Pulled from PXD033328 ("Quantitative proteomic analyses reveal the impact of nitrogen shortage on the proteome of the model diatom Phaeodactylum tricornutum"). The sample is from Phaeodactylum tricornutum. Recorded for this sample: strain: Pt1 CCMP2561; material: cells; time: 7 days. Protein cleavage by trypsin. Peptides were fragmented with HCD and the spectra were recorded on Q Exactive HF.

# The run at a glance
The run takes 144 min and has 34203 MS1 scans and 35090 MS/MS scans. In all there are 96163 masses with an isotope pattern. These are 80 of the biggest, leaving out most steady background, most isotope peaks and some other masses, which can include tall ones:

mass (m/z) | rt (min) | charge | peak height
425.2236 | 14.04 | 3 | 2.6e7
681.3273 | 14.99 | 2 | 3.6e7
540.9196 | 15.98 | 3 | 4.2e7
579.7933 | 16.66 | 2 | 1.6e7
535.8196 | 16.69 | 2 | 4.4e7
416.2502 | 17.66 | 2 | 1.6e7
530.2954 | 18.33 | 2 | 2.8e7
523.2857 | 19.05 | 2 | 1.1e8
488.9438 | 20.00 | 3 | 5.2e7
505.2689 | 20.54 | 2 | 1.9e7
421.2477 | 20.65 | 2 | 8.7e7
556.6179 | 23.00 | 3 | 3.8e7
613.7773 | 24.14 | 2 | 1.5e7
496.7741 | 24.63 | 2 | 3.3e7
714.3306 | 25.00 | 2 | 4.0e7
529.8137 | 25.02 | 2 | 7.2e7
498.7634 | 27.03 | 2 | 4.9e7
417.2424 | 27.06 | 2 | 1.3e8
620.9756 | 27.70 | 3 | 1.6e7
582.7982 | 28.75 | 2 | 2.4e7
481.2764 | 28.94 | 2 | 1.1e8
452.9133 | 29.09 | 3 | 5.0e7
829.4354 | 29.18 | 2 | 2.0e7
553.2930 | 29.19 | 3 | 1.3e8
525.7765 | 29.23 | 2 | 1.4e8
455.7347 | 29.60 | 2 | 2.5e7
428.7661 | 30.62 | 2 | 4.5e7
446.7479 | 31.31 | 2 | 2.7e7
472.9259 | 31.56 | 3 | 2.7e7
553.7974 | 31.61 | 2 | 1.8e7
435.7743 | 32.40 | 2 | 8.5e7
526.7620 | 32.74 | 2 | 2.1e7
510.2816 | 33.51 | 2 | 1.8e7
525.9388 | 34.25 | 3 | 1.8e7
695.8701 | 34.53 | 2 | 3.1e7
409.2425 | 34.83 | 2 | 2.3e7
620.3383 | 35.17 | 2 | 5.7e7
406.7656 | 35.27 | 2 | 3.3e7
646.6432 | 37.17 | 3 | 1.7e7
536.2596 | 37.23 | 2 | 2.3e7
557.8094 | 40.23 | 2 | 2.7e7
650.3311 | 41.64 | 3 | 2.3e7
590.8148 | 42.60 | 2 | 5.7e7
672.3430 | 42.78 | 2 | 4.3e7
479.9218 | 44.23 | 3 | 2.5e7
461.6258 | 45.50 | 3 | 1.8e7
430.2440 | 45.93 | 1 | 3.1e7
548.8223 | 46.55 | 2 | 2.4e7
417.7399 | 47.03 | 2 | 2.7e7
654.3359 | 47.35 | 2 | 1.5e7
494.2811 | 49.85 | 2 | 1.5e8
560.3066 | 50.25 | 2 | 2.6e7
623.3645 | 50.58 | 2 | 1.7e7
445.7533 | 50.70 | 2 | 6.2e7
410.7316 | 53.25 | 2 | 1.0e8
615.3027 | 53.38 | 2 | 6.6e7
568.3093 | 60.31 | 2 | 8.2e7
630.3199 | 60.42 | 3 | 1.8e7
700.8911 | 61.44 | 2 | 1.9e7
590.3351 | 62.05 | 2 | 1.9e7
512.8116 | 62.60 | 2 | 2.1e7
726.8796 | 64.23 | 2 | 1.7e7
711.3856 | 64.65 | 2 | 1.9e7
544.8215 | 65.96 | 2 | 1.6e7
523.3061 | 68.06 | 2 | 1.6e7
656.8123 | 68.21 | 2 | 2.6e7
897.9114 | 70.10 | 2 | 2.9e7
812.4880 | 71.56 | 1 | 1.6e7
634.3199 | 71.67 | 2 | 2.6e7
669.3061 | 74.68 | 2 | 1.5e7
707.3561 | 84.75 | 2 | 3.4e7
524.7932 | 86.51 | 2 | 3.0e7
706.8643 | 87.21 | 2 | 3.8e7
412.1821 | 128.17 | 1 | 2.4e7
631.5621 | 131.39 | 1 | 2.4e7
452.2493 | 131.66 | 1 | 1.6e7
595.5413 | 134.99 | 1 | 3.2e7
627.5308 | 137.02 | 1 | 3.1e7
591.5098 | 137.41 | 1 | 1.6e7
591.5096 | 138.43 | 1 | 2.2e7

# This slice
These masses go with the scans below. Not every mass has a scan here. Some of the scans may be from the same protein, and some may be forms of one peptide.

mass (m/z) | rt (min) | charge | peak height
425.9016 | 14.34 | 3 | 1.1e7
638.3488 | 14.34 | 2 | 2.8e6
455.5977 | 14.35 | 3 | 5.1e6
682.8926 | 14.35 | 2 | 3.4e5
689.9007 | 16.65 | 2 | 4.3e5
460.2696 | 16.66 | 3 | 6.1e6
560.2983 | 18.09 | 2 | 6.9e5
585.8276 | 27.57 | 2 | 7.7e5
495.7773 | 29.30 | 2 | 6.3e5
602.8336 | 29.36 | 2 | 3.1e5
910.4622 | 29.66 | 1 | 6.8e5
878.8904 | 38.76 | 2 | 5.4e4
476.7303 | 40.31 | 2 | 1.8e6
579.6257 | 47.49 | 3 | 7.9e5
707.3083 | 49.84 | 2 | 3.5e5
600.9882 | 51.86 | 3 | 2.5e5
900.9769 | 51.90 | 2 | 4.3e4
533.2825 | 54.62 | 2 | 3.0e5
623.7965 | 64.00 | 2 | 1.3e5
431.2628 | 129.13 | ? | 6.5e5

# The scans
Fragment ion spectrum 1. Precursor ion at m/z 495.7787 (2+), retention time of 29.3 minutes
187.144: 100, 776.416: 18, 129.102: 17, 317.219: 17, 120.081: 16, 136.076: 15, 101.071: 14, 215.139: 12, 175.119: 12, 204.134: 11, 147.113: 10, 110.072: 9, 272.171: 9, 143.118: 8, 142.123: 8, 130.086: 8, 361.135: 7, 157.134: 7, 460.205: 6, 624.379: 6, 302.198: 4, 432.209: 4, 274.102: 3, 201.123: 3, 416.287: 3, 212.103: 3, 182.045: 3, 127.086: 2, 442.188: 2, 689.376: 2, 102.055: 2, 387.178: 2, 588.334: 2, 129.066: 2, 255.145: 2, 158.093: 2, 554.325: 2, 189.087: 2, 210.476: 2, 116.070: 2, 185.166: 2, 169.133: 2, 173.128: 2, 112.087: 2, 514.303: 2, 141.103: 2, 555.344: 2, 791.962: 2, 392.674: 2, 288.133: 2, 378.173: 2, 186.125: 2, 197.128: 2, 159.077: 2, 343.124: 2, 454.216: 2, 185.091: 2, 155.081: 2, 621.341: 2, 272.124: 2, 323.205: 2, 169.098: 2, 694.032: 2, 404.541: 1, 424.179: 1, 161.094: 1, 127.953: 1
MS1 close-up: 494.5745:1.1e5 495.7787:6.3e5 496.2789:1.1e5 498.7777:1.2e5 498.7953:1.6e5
Assigned peaks: 147.113 y1 +K; 204.134 y2 +G; 317.219 y3 +L; 416.287 y4 +V; 588.334 y6 +GD; 689.376 y7 +T; 776.416 y8 +S; 215.139 b2 +TI; 129.102 y1-18; 130.086 y1-17; 186.125 y2-18; 197.128 b2-18; 187.144 a2; 159.077 int(TG); 173.128 int(IS-28); 189.087 int(ST); 201.123 int(IS); 272.124 int(GDV); 274.102 int(TGD); 361.135 int(STGD)
Candidates:
1. TISTGDVLGK 0.99
From: Cathepsin propeptide inhibitor domain-containing protein (PHATRDRAFT_42494, B7FRH5)

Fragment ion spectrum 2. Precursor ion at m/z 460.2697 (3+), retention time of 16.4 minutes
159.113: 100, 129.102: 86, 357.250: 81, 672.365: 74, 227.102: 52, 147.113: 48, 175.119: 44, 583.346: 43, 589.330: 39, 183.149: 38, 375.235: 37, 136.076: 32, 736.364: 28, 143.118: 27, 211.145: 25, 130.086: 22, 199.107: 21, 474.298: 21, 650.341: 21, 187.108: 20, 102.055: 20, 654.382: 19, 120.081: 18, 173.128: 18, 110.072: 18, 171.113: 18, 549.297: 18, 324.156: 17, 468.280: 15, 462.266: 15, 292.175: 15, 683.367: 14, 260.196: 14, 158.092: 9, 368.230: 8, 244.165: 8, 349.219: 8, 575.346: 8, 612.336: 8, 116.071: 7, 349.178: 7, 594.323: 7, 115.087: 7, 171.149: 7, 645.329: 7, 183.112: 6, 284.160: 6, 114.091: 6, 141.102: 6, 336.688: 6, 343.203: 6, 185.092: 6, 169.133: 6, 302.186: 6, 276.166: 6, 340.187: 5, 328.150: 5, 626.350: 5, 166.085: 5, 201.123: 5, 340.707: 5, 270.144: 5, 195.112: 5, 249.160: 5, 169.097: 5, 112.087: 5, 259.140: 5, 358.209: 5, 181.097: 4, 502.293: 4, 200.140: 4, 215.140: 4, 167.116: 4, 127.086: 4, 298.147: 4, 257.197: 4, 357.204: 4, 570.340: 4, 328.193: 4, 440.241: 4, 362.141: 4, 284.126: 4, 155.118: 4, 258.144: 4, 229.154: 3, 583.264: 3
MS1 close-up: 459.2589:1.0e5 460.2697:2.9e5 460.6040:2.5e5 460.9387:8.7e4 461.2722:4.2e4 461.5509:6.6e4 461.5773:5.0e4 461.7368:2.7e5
Assigned peaks: 147.113 y1 +K; 260.196 y2 +I; 357.250 y3 +P; 583.346 y5 +PE; 292.175 y5(2+); 654.382 y6 +A; 257.197 b2 +KK; 129.102 b2(2+); 612.336 b5 +EPE; 130.086 y1-17; 468.280 y4-18; 375.235 y7-18(2+); 440.241 y8-17(2+); 368.230 b3-18; 594.323 b5-18; 324.156 int(PEP); 340.187 int(PEI); 102.055 immonium E
Candidates:
1. KKEPEIAPEPIK 0.99
From: a variant or close relative of Cathepsin propeptide inhibitor domain-containing protein (PHATRDRAFT_42494, B7FRH5)

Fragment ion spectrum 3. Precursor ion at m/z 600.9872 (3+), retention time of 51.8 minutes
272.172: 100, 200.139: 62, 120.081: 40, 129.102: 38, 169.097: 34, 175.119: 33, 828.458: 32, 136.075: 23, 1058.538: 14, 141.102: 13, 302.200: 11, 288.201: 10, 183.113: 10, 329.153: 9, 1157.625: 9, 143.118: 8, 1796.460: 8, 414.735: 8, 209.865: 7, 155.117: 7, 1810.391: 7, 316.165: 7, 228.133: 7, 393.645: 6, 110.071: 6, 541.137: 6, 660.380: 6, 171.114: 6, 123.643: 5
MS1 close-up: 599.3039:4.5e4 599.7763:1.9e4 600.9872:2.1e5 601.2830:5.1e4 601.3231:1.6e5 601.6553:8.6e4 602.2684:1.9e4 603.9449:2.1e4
Assigned peaks: 175.119 y1 +R; 660.380 y5; 828.458 y7 +PA; 414.735 y7(2+); 1058.538 y9 +ET; 1157.625 y10 +V; 228.133 b2 +NL; 200.139 a2; 120.081 immonium F
Candidates:
1. NLFTPAVETPAEKVER 0.90
From: Cathepsin propeptide inhibitor domain-containing protein (PHATRDRAFT_42494, B7FRH5)

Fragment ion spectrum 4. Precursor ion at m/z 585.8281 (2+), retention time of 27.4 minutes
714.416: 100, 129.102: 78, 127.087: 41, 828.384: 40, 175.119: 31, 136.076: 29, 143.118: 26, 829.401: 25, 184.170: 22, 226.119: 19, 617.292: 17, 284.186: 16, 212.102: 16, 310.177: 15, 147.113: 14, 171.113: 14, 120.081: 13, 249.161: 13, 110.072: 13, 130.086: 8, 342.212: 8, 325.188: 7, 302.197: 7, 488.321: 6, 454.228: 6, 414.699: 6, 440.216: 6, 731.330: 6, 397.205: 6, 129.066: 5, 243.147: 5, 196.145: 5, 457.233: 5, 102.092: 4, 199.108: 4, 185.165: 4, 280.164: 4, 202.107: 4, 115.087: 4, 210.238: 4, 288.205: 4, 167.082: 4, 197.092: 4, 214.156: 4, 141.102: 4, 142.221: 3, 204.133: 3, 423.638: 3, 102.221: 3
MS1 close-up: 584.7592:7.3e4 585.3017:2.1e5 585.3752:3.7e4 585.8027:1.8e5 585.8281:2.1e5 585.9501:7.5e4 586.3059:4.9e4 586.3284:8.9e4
Assigned peaks: 175.119 y1 +R; 288.205 y2 +L; 488.321 y4 +SL; 714.416 y6 +PE; 342.212 b3 +VNK; 457.233 b4 +D; 197.092 b2-17; 325.188 b3-17; 440.216 b4-17
Candidates:
1. VNKDPESLLR 0.99
From: peptidylprolyl isomerase (PHATRDRAFT_11022, B7FU48)

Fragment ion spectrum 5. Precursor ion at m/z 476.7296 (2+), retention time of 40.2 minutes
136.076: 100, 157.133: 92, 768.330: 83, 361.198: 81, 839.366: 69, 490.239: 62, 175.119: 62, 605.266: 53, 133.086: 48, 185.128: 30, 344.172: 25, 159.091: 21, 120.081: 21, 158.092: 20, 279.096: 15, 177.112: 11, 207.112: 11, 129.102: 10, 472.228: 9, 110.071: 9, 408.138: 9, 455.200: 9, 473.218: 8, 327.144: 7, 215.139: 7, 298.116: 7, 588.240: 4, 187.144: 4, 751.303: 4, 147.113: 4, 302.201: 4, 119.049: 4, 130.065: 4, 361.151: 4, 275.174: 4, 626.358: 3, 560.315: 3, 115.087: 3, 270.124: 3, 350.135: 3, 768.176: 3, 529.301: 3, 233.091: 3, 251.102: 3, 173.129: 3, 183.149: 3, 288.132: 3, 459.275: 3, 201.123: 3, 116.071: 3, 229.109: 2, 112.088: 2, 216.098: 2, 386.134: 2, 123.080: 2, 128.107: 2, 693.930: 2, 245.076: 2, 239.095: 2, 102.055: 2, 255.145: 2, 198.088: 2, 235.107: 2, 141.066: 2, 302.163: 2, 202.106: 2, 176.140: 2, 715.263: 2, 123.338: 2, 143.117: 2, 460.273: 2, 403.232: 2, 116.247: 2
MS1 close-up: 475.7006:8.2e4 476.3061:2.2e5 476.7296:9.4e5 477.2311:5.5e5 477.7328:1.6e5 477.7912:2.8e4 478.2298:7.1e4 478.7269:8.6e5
Assigned peaks: 175.119 y1 +R; 361.198 y2 +W; 490.239 y3 +E; 605.266 y4 +D; 768.330 y5 +Y; 839.366 y6 +A; 185.128 b2 +LA; 158.092 y1-17; 344.172 y2-17; 472.228 y3-18; 473.218 y3-17; 588.240 y4-17; 751.303 y5-17; 157.133 a2; 207.112 int(AY-28); 235.107 int(AY); 245.076 int(DE); 251.102 int(YD-28); 279.096 int(YD); 350.135 int(AYD); 408.138 int(YDE); 102.055 immonium E; 112.088 immonium R-17; 136.076 immonium Y; 159.091 immonium W
Candidates:
1. LAYDEWR 0.99
From: Cathepsin propeptide inhibitor domain-containing protein (PHATRDRAFT_42494, B7FRH5)

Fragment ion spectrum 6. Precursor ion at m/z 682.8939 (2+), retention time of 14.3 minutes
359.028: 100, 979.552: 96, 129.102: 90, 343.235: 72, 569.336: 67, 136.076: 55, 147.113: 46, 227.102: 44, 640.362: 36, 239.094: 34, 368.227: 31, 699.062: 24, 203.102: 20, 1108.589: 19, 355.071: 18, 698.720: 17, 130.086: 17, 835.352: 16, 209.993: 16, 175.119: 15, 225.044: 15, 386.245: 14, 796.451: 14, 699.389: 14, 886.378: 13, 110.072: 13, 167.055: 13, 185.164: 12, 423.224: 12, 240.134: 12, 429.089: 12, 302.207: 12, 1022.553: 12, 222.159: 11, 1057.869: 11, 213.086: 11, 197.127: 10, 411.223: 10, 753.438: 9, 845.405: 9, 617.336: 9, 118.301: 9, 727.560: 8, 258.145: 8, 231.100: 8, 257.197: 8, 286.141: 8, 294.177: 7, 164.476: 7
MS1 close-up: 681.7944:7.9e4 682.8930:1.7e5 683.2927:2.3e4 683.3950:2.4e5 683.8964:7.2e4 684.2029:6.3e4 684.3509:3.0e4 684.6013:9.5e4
Assigned peaks: 147.113 y1 +K; 343.235 y3 +PV; 569.336 y5 +PE; 640.362 y6 +A; 753.438 y7 +I; 979.552 y9 +PE; 1108.589 y10 +E; 257.197 b2 +KK; 386.245 b3 +E; 796.451 b7; 1022.553 b9 +PE; 129.102 y1-18; 130.086 y1-17; 368.227 b3-18; 411.223 int(PEIA); 423.224 int(PEPV)
Candidates:
1. KKEPEIAPEPVK 0.99
From: Cathepsin propeptide inhibitor domain-containing protein (PHATRDRAFT_42494, B7FRH5)

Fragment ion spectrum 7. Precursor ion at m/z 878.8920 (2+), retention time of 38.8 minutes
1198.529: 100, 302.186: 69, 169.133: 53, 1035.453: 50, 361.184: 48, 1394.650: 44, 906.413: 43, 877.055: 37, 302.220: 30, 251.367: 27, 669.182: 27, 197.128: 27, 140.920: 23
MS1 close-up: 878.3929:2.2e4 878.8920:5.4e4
Assigned peaks: 361.184 y3 +EGR; 906.413 y8; 1035.453 y9 +E; 1198.529 y10 +Y; 1394.650 y12 +PV; 169.133 int(PV-28); 197.128 int(PV)
Candidates:
1. GDSTPVYESTIEDEGR isolated at M+2 0.90
From: peptidylprolyl isomerase (PHATRDRAFT_11022, B7FU48)

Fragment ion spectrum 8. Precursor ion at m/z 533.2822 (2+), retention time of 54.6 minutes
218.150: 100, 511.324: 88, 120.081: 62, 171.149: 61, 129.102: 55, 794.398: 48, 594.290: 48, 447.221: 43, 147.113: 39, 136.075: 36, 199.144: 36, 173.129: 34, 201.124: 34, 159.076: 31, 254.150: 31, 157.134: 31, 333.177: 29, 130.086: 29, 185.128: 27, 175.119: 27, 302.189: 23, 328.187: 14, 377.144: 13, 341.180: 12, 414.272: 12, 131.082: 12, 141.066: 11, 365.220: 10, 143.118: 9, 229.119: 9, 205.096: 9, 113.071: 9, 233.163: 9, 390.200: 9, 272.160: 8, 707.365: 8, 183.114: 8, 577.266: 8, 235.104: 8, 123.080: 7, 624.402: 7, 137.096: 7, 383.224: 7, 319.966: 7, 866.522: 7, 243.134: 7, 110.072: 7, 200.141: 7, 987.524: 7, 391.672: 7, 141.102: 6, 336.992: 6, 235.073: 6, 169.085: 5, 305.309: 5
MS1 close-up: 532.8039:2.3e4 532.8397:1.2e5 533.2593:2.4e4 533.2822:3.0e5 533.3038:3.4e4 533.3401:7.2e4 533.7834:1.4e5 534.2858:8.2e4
Assigned peaks: 147.113 y1 +K; 218.150 y2 +A; 333.177 y3 +N(+0.98); 390.200 y4 +G; 447.221 y5 +G; 594.290 y6 +F; 707.365 y7 +L; 794.398 y8 +S; 159.076 b2 +GT; 272.160 b3 +I; 129.102 y1-18; 130.086 y1-17; 200.141 y2-18; 201.124 y2-17; 577.266 y6-17; 141.066 b2-18; 254.150 b3-18; 341.180 b4-18; 131.082 a2; 205.096 int(FG); 377.144 int(FGGN(+0.98)); 120.081 immonium F
Candidates:
1. GTISLFGGN(+0.98)AK 0.99
From: Cathepsin propeptide inhibitor domain-containing protein (PHATRDRAFT_42494, B7FRH5)

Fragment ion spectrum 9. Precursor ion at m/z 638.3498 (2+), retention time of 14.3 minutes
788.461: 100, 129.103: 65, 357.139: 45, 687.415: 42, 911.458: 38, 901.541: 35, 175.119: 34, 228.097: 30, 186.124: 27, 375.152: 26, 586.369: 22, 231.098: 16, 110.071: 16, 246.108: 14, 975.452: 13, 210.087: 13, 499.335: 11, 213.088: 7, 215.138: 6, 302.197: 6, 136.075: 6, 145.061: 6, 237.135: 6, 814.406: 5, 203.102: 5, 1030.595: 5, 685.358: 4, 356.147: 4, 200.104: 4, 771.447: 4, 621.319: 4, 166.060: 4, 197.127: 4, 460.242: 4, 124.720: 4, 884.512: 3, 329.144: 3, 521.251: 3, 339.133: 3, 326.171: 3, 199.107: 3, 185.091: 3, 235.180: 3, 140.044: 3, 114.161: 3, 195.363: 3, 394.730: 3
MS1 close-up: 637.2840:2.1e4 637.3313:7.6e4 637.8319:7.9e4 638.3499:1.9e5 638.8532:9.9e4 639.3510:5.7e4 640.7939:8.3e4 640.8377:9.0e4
Assigned peaks: 175.119 y1 +R; 499.335 y4 +PVK; 586.369 y5 +S; 687.415 y6 +T; 788.461 y7 +T; 394.730 y7(2+); 901.541 y8 +I; 1030.595 y9 +E; 145.061 b2 +SG; 246.108 b3 +T; 375.152 b4 +E; 771.447 y7-17; 884.512 y8-17; 228.097 b3-18; 357.139 b4-18; 185.091 int(SP); 197.127 int(PV); 203.102 int(TT); 213.088 int(TE-18); 215.138 int(IT); 231.098 int(TE)
Candidates:
1. SGTEITTSPVKR 0.99
From: Cathepsin propeptide inhibitor domain-containing protein (PHATRDRAFT_42494, B7FRH5)

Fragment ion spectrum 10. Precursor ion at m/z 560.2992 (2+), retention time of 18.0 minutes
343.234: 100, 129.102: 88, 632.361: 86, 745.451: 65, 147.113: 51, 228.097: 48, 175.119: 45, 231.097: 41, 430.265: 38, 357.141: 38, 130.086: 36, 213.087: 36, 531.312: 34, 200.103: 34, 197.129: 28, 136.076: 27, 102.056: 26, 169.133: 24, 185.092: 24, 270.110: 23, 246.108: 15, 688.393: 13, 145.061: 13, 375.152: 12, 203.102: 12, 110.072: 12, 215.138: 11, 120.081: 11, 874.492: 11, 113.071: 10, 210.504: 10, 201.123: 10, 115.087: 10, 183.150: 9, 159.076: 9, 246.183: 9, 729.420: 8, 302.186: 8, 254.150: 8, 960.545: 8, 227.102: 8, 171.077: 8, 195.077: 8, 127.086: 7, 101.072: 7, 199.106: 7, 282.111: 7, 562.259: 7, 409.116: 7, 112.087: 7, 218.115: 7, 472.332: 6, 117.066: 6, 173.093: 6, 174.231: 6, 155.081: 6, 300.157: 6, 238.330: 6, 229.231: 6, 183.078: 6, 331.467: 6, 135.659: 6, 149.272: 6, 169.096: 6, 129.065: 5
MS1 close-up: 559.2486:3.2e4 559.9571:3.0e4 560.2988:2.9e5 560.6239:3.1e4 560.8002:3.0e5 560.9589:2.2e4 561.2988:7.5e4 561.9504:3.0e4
Relative to scan 9, the neutral mass is about 156.10 Da lighter. The peaks in common include that scan's b2, b3 and b4. Shifted by that mass: scan 9's y4 to 343.234 (y3 here), y5 to 430.265 (y4 here), y6 to 531.312 (y5 here), y7 to 632.361 (y6 here), y8 to 745.451 (y7 here).
Assigned peaks: 147.113 y1 +K; 246.183 y2 +V; 343.234 y3 +P; 430.265 y4 +S; 531.312 y5 +T; 632.361 y6 +T; 745.451 y7 +I; 874.492 y8 +E; 145.061 b2 +SG; 246.108 b3 +T; 375.152 b4 +E; 129.102 y1-18; 130.086 y1-17; 228.097 b3-18; 357.141 b4-18; 117.066 a2; 218.115 a3; 159.076 int(GT); 169.133 int(PV-28); 185.092 int(SP); 197.129 int(PV); 203.102 int(TT); 213.087 int(TE-18); 215.138 int(IT); 231.097 int(TE); 102.056 immonium E
Candidates:
1. SGTEITTSPVK 0.99
From: Cathepsin propeptide inhibitor domain-containing protein (PHATRDRAFT_42494, B7FRH5)

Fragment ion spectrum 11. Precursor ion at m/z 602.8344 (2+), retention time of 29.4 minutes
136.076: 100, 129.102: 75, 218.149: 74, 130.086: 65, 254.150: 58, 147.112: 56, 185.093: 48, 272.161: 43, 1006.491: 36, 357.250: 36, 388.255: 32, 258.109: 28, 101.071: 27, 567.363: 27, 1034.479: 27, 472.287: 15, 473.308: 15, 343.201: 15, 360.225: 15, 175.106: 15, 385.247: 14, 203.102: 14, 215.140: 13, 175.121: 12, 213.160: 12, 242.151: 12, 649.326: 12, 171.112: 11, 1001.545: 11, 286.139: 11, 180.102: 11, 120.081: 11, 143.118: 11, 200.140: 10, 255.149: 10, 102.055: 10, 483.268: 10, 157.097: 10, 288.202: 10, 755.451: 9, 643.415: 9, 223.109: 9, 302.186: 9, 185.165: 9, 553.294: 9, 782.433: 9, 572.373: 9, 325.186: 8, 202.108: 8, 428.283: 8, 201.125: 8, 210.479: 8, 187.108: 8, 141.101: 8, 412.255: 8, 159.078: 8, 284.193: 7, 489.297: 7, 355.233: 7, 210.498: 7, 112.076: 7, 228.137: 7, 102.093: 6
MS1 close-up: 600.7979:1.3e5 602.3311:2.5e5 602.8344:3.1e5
Assigned peaks: 147.112 y1 +K; 218.149 y2 +A; 360.225 y4 +AA; 473.308 y5 +I; 572.373 y6 +V; 643.415 y7 +A; 1001.545 y10 +TEQ; 203.102 b2 +TT; 129.102 y1-18; 130.086 y1-17; 200.140 y2-18; 201.125 y2-17; 272.161 y3-17; 343.201 y4-17; 185.093 b2-18; 286.139 b3-18; 175.106 a2; 355.233 int(AVIA); 412.255 int(QAVI); 101.071 immonium Q; 102.055 immonium E
Candidates:
1. TTTEQAVIAAAK isolated at M+1 0.99
From: Cathepsin propeptide inhibitor domain-containing protein (PHATRDRAFT_42494, B7FRH5)

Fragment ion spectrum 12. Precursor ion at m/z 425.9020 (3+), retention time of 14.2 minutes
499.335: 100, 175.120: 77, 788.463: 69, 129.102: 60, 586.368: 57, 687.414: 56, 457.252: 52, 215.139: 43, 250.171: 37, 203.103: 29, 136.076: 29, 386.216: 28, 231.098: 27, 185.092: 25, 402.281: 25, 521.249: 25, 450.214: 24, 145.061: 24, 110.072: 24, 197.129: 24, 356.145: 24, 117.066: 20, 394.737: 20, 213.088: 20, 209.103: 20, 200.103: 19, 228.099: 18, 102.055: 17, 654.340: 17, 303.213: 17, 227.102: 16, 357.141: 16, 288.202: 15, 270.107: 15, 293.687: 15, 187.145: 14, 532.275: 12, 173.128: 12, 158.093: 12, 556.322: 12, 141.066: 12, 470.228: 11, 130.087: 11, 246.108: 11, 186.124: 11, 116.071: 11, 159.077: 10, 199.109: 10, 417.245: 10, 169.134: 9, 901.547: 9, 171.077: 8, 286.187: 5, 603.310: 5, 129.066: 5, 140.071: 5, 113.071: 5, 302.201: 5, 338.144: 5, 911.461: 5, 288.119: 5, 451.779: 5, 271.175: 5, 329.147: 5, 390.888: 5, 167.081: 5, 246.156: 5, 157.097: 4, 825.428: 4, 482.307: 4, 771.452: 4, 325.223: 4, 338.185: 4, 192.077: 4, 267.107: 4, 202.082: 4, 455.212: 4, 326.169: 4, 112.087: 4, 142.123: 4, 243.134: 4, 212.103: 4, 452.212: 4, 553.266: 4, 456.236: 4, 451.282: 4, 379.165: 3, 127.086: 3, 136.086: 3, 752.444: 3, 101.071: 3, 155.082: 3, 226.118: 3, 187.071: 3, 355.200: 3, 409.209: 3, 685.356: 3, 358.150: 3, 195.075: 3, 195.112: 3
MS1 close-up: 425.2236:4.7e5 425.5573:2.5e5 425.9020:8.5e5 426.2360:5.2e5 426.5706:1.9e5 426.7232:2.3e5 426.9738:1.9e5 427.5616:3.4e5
Same neutral mass as scan 9, at another charge and at about the same time. Shared peaks include that scan's b3, y1, y4, y5, y6, y7, y7(2+) and y8.
Assigned peaks: 175.120 y1 +R; 303.213 y2 +K; 402.281 y3 +V; 499.335 y4 +P; 250.171 y4(2+); 586.368 y5 +S; 293.687 y5(2+); 687.414 y6 +T; 788.463 y7 +T; 394.737 y7(2+); 901.547 y8 +I; 451.282 y8(2+); 145.061 b2 +SG; 246.108 b3 +T; 158.093 y1-17; 286.187 y2-17; 482.307 y4-17; 228.099 b3-18; 357.141 b4-18; 470.228 b5-18; 117.066 a2; 141.066 int(GT-18); 157.097 int(SP-28); 159.077 int(GT); 167.081 int(SP-18); 169.134 int(PV-28); 185.092 int(SP); 187.145 int(IT-28); 197.129 int(PV); 203.103 int(TT); 213.088 int(TE-18); 215.139 int(IT); 231.098 int(TE); 243.134 int(EI); 270.107 int(GTE-18); 288.119 int(GTE); 325.223 int(PVK); 102.055 immonium E; 112.087 immonium R-17
Candidates:
1. SGTEITTSPVKR 0.99
From: Cathepsin propeptide inhibitor domain-containing protein (PHATRDRAFT_42494, B7FRH5)

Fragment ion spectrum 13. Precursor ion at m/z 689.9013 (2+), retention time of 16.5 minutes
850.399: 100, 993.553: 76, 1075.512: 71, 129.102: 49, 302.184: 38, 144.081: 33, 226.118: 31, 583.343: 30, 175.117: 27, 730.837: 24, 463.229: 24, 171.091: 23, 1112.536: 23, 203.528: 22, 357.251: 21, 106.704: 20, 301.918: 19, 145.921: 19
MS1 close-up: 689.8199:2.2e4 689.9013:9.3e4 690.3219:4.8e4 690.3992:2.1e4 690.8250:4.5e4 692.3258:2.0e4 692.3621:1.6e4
Assigned peaks: 357.251 y3 +PIK; 583.343 y5 +PE; 993.553 y9; 129.102 y1-18
Candidates:
1. KKEPEIAPEPIK 0.90
From: a variant or close relative of Cathepsin propeptide inhibitor domain-containing protein (PHATRDRAFT_42494, B7FRH5)

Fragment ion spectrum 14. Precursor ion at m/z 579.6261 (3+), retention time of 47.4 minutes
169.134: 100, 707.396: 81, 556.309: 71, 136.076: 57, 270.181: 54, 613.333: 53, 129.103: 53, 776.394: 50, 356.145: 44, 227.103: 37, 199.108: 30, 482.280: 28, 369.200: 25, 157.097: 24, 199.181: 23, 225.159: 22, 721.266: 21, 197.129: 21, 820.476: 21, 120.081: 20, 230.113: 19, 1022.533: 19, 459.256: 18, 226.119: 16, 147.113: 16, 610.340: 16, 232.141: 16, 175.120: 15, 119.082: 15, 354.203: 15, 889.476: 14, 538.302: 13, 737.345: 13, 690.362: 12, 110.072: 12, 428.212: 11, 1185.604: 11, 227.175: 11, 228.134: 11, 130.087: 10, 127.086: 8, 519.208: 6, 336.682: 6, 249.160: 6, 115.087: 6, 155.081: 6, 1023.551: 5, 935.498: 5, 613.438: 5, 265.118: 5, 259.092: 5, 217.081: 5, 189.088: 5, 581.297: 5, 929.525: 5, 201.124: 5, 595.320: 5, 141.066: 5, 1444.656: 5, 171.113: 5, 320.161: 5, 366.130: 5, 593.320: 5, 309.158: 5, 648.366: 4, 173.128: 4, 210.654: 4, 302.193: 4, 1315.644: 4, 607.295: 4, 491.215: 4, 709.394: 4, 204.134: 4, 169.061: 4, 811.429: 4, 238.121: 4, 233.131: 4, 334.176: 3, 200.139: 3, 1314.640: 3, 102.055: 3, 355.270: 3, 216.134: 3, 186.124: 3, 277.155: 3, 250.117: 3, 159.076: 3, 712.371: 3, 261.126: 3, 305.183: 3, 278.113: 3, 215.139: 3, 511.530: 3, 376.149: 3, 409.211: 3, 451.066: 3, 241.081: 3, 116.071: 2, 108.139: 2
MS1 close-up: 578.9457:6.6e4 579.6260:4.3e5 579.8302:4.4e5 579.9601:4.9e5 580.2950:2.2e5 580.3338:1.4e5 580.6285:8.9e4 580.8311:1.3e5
Assigned peaks: 175.120 y1 +R; 232.141 y2 +G; 369.200 y3 +H; 482.280 y4 +L; 610.340 y5 +Q; 707.396 y6 +P; 354.203 y6(2+); 820.476 y7 +L; 935.498 y8 +D; 1022.533 y9 +S; 1185.604 y10 +Y; 1314.640 y11 +E; 197.129 b2 +PV; 233.131 y4-17(2+); 593.320 y5-17; 690.362 y6-17; 459.256 y8-18(2+); 169.134 a2; 356.145 int(PEE); 366.130 int(YSD); 519.208 int(PEEY); 721.266 int(PEEYSD); 102.055 immonium E; 110.072 immonium H; 136.076 immonium Y; 1315.644 y11 M+1
Candidates:
1. PVPEEYSDLPQLHGR 0.99
From: peptidylprolyl isomerase (PHATRDRAFT_11022, B7FU48)

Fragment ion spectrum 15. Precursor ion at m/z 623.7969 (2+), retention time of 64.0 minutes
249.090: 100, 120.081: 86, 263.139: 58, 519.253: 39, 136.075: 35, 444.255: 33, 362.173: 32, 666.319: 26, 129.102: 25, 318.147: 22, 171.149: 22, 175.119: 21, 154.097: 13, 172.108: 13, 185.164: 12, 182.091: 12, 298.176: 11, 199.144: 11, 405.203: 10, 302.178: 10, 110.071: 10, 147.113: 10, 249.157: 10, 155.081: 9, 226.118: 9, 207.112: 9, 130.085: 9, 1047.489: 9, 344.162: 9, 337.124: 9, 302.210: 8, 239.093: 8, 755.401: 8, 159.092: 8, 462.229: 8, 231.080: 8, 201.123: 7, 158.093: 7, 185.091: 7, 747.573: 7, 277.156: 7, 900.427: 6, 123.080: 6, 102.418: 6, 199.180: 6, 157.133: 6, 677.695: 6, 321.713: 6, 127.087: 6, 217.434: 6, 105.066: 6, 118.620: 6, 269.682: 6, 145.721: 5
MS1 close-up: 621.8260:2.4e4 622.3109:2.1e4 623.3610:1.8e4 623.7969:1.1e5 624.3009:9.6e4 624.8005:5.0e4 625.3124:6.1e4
Assigned peaks: 147.113 y1 +K; 405.203 y5; 462.229 y6 +G; 519.253 y7 +G; 666.319 y8 +F; 900.427 y10 +SF; 1047.489 y11 +F; 129.102 y1-18; 130.085 y1-17; 182.091 b2-18; 172.108 a2; 120.081 immonium F
Candidates:
1. QAFSFFGGGGGSK 0.99
From: Cathepsin propeptide inhibitor domain-containing protein (PHATRDRAFT_42494, B7FRH5)

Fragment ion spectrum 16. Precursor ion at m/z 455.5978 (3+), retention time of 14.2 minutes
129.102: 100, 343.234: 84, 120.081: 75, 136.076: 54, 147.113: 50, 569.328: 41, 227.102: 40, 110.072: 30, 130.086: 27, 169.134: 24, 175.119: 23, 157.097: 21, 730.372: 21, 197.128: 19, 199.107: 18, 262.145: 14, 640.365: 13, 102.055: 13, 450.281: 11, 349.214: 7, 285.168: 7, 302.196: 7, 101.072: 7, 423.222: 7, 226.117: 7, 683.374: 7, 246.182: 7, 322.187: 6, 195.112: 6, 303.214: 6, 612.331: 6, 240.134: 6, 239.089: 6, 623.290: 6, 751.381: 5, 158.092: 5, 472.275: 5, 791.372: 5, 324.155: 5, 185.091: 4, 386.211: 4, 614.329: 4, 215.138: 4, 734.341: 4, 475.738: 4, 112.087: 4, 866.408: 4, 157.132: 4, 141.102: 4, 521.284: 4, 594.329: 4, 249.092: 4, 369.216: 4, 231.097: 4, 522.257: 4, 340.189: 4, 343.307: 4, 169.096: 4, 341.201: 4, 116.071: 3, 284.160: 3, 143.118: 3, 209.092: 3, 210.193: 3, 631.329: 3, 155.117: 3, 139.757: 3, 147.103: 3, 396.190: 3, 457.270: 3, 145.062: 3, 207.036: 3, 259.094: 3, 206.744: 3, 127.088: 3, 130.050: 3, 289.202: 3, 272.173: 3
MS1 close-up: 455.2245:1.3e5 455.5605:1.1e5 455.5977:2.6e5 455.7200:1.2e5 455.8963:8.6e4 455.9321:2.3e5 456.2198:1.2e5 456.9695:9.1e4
Same neutral mass as scan 6, in a different charge state and at about the same time. Shared peaks include that scan's y1, y3, y5 and y6.
Assigned peaks: 147.113 y1 +K; 246.182 y2 +V; 343.234 y3 +P; 472.275 y4 +E; 569.328 y5 +P; 285.168 y5(2+); 640.365 y6 +A; 129.102 b2(2+) +KK; 612.331 b5 +EPE; 130.086 y1-17; 369.216 b3-17; 594.329 b5-18; 324.155 int(PEP); 340.189 int(PEI); 423.222 int(PEPV); 102.055 immonium E
Candidates:
1. KKEPEIAPEPVK 0.99
From: Cathepsin propeptide inhibitor domain-containing protein (PHATRDRAFT_42494, B7FRH5)

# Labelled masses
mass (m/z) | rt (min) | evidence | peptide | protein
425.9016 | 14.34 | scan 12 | SGTEITTSPVKR | Cathepsin propeptide inhibitor domain-containing protein (B7FRH5)
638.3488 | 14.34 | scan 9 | SGTEITTSPVKR | Cathepsin propeptide inhibitor domain-containing protein (B7FRH5)
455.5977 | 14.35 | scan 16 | KKEPEIAPEPVK | Cathepsin propeptide inhibitor domain-containing protein (B7FRH5)
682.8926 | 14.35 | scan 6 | KKEPEIAPEPVK | Cathepsin propeptide inhibitor domain-containing protein (B7FRH5)
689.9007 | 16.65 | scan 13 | KKEPEIAPEPIK | a variant or close relative of Cathepsin propeptide inhibitor domain-containing protein (B7FRH5)
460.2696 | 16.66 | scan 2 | KKEPEIAPEPIK | a variant or close relative of Cathepsin propeptide inhibitor domain-containing protein (B7FRH5)
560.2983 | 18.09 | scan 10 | SGTEITTSPVK | Cathepsin propeptide inhibitor domain-containing protein (B7FRH5)
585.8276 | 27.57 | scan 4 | VNKDPESLLR | peptidylprolyl isomerase (B7FU48)
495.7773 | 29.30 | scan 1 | TISTGDVLGK | Cathepsin propeptide inhibitor domain-containing protein (B7FRH5)
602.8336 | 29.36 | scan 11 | TTTEQAVIAAAK isolated at M+1 | Cathepsin propeptide inhibitor domain-containing protein (B7FRH5)
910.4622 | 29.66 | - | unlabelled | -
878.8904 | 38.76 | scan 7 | GDSTPVYESTIEDEGR isolated at M+2 | peptidylprolyl isomerase (B7FU48)
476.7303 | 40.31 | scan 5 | LAYDEWR | Cathepsin propeptide inhibitor domain-containing protein (B7FRH5)
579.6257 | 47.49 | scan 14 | PVPEEYSDLPQLHGR | peptidylprolyl isomerase (B7FU48)
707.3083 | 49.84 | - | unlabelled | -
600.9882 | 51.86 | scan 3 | NLFTPAVETPAEKVER | Cathepsin propeptide inhibitor domain-containing protein (B7FRH5)
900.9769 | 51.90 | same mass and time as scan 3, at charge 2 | NLFTPAVETPAEKVER | Cathepsin propeptide inhibitor domain-containing protein (B7FRH5)
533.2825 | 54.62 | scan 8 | GTISLFGGN(+0.98)AK | Cathepsin propeptide inhibitor domain-containing protein (B7FRH5)
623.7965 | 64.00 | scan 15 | QAFSFFGGGGGSK | Cathepsin propeptide inhibitor domain-containing protein (B7FRH5)
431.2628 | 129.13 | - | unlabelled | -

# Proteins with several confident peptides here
- Scans 1, 2, 3, 5, 6, 8, 9, 10, 11, 12, 13, 15 and 16: 10 peptides of Cathepsin propeptide inhibitor domain-containing protein (PHATRDRAFT_42494, B7FRH5) or of its close relatives.
- Scans 4, 7 and 14: 3 peptides of peptidylprolyl isomerase (PHATRDRAFT_11022, B7FU48). These scans cover residues 9-18, 143-157 and 260-275 of its 366 residues.